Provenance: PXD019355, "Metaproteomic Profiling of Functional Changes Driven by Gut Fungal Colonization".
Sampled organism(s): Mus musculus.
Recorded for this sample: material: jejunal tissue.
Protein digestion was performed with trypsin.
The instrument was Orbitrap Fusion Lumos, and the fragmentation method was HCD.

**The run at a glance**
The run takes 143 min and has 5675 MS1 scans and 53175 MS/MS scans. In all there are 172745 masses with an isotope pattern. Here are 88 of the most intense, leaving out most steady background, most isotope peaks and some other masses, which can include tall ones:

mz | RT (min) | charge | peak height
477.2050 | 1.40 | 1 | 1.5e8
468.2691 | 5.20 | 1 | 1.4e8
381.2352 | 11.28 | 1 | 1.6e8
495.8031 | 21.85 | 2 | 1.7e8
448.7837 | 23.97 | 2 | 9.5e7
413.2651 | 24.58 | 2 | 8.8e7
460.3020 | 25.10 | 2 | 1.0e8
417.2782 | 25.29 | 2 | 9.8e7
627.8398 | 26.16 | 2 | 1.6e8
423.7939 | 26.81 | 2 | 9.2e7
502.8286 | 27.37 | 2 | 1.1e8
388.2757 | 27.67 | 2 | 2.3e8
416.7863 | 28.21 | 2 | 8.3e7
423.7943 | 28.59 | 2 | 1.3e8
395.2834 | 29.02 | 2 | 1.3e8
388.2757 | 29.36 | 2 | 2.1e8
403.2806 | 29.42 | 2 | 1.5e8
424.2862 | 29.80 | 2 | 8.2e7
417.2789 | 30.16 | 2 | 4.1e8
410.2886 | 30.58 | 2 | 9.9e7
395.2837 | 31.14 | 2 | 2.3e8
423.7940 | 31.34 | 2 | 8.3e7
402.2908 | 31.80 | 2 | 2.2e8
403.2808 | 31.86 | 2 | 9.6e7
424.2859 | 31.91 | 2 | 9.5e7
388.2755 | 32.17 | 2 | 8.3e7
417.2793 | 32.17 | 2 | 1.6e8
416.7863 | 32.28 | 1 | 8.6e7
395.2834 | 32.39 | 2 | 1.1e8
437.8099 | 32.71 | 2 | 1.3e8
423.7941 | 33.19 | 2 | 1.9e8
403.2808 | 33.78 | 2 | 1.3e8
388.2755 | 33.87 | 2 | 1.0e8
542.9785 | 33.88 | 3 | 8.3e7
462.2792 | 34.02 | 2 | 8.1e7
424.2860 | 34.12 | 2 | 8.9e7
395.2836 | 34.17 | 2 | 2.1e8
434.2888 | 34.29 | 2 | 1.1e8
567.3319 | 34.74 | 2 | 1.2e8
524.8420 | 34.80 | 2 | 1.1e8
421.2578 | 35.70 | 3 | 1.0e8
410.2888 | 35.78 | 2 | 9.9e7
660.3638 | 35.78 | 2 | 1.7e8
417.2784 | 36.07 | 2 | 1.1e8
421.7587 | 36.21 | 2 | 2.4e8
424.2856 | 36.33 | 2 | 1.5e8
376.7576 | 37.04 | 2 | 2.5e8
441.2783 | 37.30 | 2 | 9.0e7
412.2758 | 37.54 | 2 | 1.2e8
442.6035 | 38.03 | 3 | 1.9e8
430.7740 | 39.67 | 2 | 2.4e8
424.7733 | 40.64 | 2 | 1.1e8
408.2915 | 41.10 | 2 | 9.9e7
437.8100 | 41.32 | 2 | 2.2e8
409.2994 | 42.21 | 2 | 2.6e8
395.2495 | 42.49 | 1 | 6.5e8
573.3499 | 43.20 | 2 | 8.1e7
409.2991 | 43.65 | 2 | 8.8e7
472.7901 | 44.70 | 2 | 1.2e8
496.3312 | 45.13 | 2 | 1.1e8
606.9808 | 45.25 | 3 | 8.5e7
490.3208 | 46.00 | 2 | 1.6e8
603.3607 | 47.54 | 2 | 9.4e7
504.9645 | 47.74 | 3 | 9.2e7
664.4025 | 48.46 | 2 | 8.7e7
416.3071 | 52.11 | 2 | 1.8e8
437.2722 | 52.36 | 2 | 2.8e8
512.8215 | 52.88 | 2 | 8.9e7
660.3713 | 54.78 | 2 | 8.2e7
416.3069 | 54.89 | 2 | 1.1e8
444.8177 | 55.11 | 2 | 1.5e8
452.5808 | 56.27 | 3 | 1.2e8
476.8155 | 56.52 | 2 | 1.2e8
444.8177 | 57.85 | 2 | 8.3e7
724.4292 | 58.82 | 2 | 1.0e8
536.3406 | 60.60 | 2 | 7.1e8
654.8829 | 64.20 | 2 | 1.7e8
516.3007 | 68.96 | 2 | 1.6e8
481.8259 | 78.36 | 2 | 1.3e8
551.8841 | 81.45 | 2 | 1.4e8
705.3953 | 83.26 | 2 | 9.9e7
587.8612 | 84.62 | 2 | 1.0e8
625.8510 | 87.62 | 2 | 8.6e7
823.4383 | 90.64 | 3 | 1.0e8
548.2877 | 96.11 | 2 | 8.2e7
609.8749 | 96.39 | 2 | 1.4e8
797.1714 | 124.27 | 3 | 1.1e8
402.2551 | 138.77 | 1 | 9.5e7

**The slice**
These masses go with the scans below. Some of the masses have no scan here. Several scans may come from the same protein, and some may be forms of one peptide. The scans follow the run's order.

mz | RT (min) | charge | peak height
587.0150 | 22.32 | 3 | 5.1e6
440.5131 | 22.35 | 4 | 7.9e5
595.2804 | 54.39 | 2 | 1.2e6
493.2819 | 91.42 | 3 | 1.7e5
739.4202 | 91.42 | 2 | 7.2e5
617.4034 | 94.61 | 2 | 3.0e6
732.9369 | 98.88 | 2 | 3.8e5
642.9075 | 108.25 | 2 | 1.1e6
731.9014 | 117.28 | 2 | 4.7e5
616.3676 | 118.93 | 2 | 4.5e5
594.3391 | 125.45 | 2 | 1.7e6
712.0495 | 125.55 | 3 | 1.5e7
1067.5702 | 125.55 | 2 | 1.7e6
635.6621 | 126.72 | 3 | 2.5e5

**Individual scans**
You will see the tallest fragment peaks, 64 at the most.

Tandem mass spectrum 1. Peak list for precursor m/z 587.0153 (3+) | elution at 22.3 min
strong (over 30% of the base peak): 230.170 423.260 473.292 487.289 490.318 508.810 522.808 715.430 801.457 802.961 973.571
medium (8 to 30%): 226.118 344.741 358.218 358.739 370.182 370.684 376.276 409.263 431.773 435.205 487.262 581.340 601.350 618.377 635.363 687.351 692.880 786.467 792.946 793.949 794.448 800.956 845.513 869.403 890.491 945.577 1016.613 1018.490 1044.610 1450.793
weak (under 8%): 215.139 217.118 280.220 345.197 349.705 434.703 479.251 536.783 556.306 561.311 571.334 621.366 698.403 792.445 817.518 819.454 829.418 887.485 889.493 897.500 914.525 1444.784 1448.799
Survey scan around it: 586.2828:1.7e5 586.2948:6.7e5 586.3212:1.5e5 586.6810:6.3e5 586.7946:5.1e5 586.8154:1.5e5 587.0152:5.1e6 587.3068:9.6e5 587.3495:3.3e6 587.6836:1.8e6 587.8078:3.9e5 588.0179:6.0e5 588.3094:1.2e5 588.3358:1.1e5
Possible identities:
1. (tmt)-K(tmt)EEQAPQNK(tmt): 99%
Protein: L-lactate dehydrogenase A chain (Ldha, P06151)
Fragment matches: 376.28: y1 | 490.32: y2 | 618.38: y3 | 715.43: y4 | 358.22: y4++ | 786.47: y5 | 914.53: y6 | 358.74: b2++ | 845.51: b3 | 423.26: b3++ | 973.57: b4 | 487.29: b4++ | 1044.61: b5 | 522.81: b5++ | 571.33: b6++ | 635.36: b7++ | 473.29: y2-NH3 | 601.35: y3-NH3 | 698.40: y4-NH3 | 349.71: y4-NH3++ | 897.50: y6-NH3 | 817.52: a3 | 945.58: a4 | 1016.61: a5 | 581.34: prec-NH3+++ | 226.12: PQ internal | 230.17: intact tag

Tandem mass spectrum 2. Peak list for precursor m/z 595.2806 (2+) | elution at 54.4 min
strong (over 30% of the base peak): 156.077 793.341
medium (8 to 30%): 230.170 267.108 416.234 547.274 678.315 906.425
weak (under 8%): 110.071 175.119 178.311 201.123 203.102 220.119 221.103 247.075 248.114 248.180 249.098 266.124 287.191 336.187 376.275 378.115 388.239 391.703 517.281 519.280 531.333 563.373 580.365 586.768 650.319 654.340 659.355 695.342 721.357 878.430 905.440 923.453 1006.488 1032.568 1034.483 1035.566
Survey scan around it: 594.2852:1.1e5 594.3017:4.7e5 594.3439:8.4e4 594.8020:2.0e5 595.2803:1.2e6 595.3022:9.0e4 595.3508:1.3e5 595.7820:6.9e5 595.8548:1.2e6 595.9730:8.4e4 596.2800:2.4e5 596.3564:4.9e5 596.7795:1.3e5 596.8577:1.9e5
Possible identities:
1. (tmt)-GEMMDLQH: 99%
Protein: L-lactate dehydrogenase A chain (Ldha, P06151) (or a close relative)
Fragment matches: 156.08: y1 | 287.19: b1 | 416.23: b2 | 547.27: b3 | 678.32: b4 | 793.34: b5 | 906.43: b6 | 1034.48: b7 | 266.12: y2-H2O | 267.11: y2-NH3 | 248.11: y4-NH3++ | 388.24: a2 | 519.28: a3 | 650.32: a4 | 878.43: a6 | 1006.49: a7 | 586.77: prec-NH3++ | 247.08: MD internal | 378.12: MMD internal | 110.07: imm H | 230.17: intact tag

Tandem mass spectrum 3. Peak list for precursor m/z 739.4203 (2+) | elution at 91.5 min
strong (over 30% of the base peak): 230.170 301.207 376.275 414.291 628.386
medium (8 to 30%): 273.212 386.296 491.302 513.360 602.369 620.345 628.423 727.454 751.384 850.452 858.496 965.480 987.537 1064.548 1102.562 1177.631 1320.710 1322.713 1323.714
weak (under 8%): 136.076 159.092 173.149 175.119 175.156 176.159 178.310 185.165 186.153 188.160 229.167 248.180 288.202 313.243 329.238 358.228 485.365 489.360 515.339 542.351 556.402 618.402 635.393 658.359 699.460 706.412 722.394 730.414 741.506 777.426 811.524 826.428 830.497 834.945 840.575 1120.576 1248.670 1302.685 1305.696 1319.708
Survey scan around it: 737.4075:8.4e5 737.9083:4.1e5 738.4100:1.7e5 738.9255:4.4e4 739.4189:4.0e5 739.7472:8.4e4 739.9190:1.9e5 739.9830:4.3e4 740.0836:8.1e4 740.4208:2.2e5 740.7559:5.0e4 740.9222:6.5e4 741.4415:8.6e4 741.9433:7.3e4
Possible identities:
1. (tmt)-ALVDVMEDK(tmt): 99%
Protein: L-lactate dehydrogenase A chain (Ldha, P06151)
Fragment matches: 376.28: y1 | 491.30: y2 | 620.35: y3 | 751.38: y4 | 850.45: y5 | 965.48: y6 | 1064.55: y7 | 1177.63: y8 | 301.21: b1 | 414.29: b2 | 513.36: b3 | 628.39: b4 | 727.45: b5 | 858.50: b6 | 987.54: b7 | 1102.56: b8 | 273.21: a1 | 386.30: a2 | 485.37: a3 | 699.46: a5 | 830.50: a6 | 730.41: prec-H2O++ | 230.17: intact tag

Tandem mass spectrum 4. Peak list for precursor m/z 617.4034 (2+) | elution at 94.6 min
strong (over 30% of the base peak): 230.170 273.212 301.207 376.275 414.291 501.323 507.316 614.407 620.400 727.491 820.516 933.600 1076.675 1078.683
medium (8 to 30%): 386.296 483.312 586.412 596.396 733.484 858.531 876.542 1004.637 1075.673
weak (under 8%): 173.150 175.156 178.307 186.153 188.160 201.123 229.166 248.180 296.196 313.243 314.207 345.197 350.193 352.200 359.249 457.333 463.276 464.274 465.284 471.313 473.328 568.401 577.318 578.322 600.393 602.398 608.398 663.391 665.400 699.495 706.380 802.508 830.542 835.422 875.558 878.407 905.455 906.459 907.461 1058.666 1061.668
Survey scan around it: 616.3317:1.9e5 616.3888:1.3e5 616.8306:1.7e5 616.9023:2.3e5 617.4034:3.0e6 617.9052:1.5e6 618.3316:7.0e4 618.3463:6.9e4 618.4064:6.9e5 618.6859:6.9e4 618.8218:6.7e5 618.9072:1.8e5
Possible identities:
1. (tmt)-AISILMK(tmt): 99%
Protein: L-lactate dehydrogenase A chain (Ldha, P06151) (or a close relative)
Fragment matches: 376.28: y1 | 507.32: y2 | 620.40: y3 | 733.48: y4 | 820.52: y5 | 933.60: y6 | 301.21: b1 | 414.29: b2 | 501.32: b3 | 614.41: b4 | 727.49: b5 | 858.53: b6 | 359.25: y1-NH3 | 802.51: y5-H2O | 483.31: b3-H2O | 596.40: b4-H2O | 273.21: a1 | 386.30: a2 | 473.33: a3 | 586.41: a4 | 699.50: a5 | 830.54: a6 | 608.40: prec-H2O++ | 201.12: IS internal | 296.20: ISI-H2O internal | 314.21: ISI internal | 230.17: intact tag

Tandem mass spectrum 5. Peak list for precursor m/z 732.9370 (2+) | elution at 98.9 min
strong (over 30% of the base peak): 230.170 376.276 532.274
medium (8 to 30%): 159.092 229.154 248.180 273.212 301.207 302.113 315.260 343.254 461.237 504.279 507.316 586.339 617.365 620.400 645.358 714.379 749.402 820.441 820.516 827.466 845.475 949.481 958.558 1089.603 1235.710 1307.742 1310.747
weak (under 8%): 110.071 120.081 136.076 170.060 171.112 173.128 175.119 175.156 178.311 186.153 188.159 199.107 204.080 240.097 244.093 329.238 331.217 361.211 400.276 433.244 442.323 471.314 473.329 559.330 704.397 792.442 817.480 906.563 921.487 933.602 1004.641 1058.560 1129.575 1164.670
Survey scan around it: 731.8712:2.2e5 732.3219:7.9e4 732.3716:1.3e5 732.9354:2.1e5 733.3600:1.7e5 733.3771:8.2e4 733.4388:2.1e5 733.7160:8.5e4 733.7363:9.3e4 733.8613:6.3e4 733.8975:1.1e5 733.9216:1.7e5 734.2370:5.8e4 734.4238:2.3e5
Against scan 4, this peptide measures about 231.07 Da heavier. Recurring here: scan 4's b1, y1, y2, y3, y5 and y6. Moved by the same mass: scan 4's b2 to 645.36 (b4 here), b4 to 845.48 (b6 here), b5 to 958.56 (b7 here), b6 to 1089.60 (b8 here).
Possible identities:
1. (tmt)-AC(cam)AISILMK(tmt): 99%
Protein: L-lactate dehydrogenase A chain (Ldha, P06151)
Fragment matches: 376.28: y1 | 507.32: y2 | 620.40: y3 | 820.52: y5 | 933.60: y6 | 1004.64: y7 | 1164.67: y8 | 301.21: b1 | 461.24: b2 | 532.27: b3 | 645.36: b4 | 845.48: b6 | 958.56: b7 | 1089.60: b8 | 714.38: b5-H2O | 827.47: b6-H2O | 273.21: a1 | 433.24: a2 | 504.28: a3 | 617.37: a4 | 817.48: a6 | 230.17: intact tag

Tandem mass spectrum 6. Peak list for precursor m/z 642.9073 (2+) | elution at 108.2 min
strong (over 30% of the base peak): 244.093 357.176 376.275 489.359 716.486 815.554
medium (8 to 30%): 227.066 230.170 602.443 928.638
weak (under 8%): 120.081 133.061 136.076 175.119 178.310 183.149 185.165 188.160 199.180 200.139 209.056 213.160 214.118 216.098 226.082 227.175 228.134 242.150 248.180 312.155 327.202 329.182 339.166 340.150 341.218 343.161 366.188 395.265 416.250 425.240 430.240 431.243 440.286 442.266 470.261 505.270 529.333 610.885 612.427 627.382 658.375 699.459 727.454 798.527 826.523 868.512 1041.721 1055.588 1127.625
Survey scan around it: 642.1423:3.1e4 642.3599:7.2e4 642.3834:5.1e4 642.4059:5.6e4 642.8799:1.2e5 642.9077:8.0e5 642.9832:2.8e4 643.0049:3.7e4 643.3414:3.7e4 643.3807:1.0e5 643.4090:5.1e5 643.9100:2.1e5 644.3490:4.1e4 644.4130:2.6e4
Possible identities:
1. DQLIVNLLK(tmt): 99%
Protein: L-lactate dehydrogenase A chain (Ldha, P06151)
Fragment matches: 376.28: y1 | 489.36: y2 | 602.44: y3 | 716.49: y4 | 815.55: y5 | 928.64: y6 | 1041.72: y7 | 244.09: b2 | 357.18: b3 | 470.26: b4 | 699.46: y4-NH3 | 798.53: y5-NH3 | 226.08: b2-H2O | 227.07: b2-NH3 | 339.17: b3-H2O | 340.15: b3-NH3 | 216.10: a2 | 329.18: a3 | 442.27: a4 | 185.17: IV-CO internal | 199.18: LI-CO internal | 200.14: NL-CO internal | 213.16: IV internal | 214.12: VN internal | 227.18: LI internal | 228.13: NL internal | 242.15: QL internal | 327.20: IVN internal | 341.22: NLL internal | 440.29: LIVN internal | 230.17: intact tag

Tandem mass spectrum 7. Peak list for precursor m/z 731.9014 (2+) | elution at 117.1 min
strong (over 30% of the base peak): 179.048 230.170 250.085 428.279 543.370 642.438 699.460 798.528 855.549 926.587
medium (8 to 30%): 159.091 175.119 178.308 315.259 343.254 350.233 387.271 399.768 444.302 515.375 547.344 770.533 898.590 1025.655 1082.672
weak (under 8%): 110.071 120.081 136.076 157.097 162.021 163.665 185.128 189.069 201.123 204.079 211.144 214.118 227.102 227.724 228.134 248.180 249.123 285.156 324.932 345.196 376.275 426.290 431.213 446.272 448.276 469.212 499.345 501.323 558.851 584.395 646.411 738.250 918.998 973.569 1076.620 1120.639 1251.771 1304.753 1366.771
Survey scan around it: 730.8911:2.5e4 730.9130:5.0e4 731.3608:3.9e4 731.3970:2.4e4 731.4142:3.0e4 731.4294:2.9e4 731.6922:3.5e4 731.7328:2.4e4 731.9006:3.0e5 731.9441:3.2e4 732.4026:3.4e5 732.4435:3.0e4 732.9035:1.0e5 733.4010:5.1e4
Possible identities:
1. (tmt)-ITVVGVGAVGMAC(cam): 99%
Protein: L-lactate dehydrogenase A chain (Ldha, P06151)
Fragment matches: 179.05: y1 | 250.09: y2 | 343.25: b1 | 444.30: b2 | 543.37: b3 | 642.44: b4 | 699.46: b5 | 798.53: b6 | 855.55: b7 | 926.59: b8 | 1025.66: b9 | 1082.67: b10 | 426.29: b2-H2O | 315.26: a1 | 515.38: a3 | 770.53: a6 | 898.59: a8 | 157.10: VG internal | 189.07: GM internal | 201.12: TV internal | 214.12: GVG internal | 228.13: VGA internal | 285.16: GVGA internal | 230.17: intact tag

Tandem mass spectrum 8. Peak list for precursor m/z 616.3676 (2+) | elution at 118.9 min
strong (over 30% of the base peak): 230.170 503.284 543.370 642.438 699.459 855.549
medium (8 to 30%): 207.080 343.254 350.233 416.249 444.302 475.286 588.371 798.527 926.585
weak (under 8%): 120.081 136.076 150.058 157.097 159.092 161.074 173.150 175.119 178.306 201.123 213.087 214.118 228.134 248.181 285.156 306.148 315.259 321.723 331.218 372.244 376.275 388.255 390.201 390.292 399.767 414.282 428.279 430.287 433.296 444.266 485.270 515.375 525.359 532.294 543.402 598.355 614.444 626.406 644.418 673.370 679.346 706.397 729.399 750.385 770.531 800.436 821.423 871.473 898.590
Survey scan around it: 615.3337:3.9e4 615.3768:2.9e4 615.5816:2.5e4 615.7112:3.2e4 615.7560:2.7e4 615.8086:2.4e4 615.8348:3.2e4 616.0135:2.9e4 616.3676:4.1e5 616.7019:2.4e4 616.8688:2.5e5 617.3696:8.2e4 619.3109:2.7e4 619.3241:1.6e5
Compared with scan 7, this peptide measures about 231.07 Da lighter. Recurring here: that scan's b1, b2, b3, b4, b5, b6, b7 and b8.
Possible identities:
1. (tmt)-ITVVGVGAVGM: 99%
Protein: L-lactate dehydrogenase A chain (Ldha, P06151)
Fragment matches: 150.06: y1 | 207.08: y2 | 306.15: y3 | 343.25: b1 | 444.30: b2 | 543.37: b3 | 642.44: b4 | 699.46: b5 | 798.53: b6 | 855.55: b7 | 926.59: b8 | 871.47: y10-H2O | 525.36: b3-H2O | 315.26: a1 | 515.38: a3 | 614.44: a4 | 770.53: a6 | 898.59: a8 | 157.10: VG internal | 201.12: TV internal | 214.12: GVG internal | 228.13: VGA internal | 285.16: GVGA internal | 230.17: intact tag

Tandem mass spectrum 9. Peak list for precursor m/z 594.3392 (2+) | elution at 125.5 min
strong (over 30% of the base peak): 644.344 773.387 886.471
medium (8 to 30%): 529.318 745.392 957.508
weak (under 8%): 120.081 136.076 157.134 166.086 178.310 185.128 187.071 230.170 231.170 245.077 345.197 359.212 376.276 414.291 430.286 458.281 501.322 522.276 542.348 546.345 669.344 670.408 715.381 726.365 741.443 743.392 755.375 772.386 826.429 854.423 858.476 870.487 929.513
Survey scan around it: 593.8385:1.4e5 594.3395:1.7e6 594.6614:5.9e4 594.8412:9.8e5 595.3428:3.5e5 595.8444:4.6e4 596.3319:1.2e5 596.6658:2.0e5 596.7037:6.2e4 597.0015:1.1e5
Possible identities:
1. (tmt)-DLADELALV: 99%
Protein: L-lactate dehydrogenase A chain (Ldha, P06151)
Fragment matches: 231.17: y2 | 345.20: b1 | 458.28: b2 | 529.32: b3 | 644.34: b4 | 773.39: b5 | 886.47: b6 | 957.51: b7 | 755.38: b5-H2O | 430.29: a2 | 501.32: a3 | 745.39: a5 | 858.48: a6 | 929.51: a7 | 157.13: LA-CO internal | 185.13: LA internal | 187.07: AD internal | 245.08: DE internal | 230.17: intact tag

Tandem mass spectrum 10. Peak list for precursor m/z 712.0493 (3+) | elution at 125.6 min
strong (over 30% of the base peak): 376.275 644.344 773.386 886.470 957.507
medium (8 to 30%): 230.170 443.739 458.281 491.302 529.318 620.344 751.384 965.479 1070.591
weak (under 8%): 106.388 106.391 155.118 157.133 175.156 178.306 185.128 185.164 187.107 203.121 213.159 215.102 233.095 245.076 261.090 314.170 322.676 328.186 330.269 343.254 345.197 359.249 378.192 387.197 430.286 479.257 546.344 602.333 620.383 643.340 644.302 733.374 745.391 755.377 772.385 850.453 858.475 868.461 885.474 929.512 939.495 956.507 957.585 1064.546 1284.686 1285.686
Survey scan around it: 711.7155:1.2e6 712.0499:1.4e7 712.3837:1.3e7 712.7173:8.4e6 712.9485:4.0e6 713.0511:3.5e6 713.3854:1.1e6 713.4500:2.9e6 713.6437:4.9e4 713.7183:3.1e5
Relative to scan 3, the neutral mass is about 656.30 Da heavier. The peaks in common include that scan's y1, y2, y3, y4, y5, y6 and y7. Shifted by that mass: scan 3's b1 to 957.51 (b7 here), b2 to 1070.59 (b8 here), b4 to 1284.69 (b10 here).
Possible identities:
1. (tmt)-DLADELALVDVMEDK(tmt): 99%
Protein: L-lactate dehydrogenase A chain (Ldha, P06151)
Fragment matches: 376.28: y1 | 491.30: y2 | 620.34: y3 | 751.38: y4 | 850.45: y5 | 965.48: y6 | 1064.55: y7 | 345.20: b1 | 458.28: b2 | 529.32: b3 | 644.34: b4 | 773.39: b5 | 886.47: b6 | 957.51: b7 | 1070.59: b8 | 1284.69: b10 | 359.25: y1-NH3 | 602.33: y3-H2O | 733.37: y4-H2O | 755.38: b5-H2O | 868.46: b6-H2O | 939.50: b7-H2O | 430.29: a2 | 745.39: a5 | 858.48: a6 | 929.51: a7 | 157.13: LA-CO internal | 185.13: LA internal | 185.16: LV-CO internal | 187.11: VD-CO internal | 213.16: LV internal | 215.10: VD internal | 233.10: ME-CO internal | 245.08: DE internal | 261.09: ME internal | 314.17: ELA internal | 328.19: LVD internal | 230.17: intact tag | 1285.69: b10 iso1

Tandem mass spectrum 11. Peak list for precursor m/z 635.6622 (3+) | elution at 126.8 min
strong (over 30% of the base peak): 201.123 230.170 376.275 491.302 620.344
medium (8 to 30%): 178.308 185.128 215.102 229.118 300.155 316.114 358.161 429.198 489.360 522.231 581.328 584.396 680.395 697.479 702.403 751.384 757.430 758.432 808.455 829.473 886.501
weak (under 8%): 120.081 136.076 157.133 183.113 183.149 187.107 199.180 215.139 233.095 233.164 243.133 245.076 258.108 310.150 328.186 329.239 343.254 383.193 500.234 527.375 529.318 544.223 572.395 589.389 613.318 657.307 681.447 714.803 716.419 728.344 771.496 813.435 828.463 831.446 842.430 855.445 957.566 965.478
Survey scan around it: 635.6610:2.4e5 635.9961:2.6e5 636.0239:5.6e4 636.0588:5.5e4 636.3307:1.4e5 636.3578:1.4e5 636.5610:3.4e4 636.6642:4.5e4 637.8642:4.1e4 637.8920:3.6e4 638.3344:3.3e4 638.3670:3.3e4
Relative to scan 10, this peptide measures about 229.16 Da lighter. Recurring here: scan 10's y1, y2, y3, y4 and y6. Moved by the same mass: that scan's b2 to 229.12, b3 to 300.16, b5 to 544.22, b6 to 657.31, b7 to 728.34.
Possible identities:
1. DLADELALVDVMEDK(tmt): 99%
Protein: L-lactate dehydrogenase A chain (Ldha, P06151)
Fragment matches: 376.28: y1 | 491.30: y2 | 620.34: y3 | 751.38: y4 | 965.48: y6 | 229.12: b2 | 300.16: b3 | 544.22: b5 | 657.31: b6 | 728.34: b7 | 201.12: a2 | 157.13: LA-CO internal | 185.13: LA internal | 187.11: VD-CO internal | 215.10: VD internal | 215.14: EL-CO internal | 243.13: EL internal | 245.08: DE internal | 316.11: ADE internal | 328.19: LVD internal | 358.16: DEL internal | 429.20: LADE internal | 230.17: intact tag

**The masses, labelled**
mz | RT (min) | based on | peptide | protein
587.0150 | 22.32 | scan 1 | (tmt)-K(tmt)EEQAPQNK(tmt) | Ldha
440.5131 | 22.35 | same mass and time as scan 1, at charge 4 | (tmt)-K(tmt)EEQAPQNK(tmt) | Ldha
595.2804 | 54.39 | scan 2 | (tmt)-GEMMDLQH | Ldha (or a close relative)
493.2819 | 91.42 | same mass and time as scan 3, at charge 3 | (tmt)-ALVDVMEDK(tmt) | Ldha
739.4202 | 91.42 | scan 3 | (tmt)-ALVDVMEDK(tmt) | Ldha
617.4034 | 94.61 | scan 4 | (tmt)-AISILMK(tmt) | Ldha (or a close relative)
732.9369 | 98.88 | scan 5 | (tmt)-AC(cam)AISILMK(tmt) | Ldha
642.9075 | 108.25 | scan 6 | DQLIVNLLK(tmt) | Ldha
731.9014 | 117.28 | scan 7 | (tmt)-ITVVGVGAVGMAC(cam) | Ldha
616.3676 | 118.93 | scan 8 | (tmt)-ITVVGVGAVGM | Ldha
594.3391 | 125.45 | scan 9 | (tmt)-DLADELALV | Ldha
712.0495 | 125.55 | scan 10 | (tmt)-DLADELALVDVMEDK(tmt) | Ldha
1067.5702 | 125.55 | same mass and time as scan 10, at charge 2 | (tmt)-DLADELALVDVMEDK(tmt) | Ldha
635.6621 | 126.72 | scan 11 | DLADELALVDVMEDK(tmt) | Ldha

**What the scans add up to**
- Scans 1, 2, 3, 4, 5, 6, 7, 8, 9, 10 and 11: 10 peptides of L-lactate dehydrogenase A chain (Ldha, P06151). These scans cover residues 6-57 and 60-67 of its 332 residues. 2 of the peptides could also come from a close relative.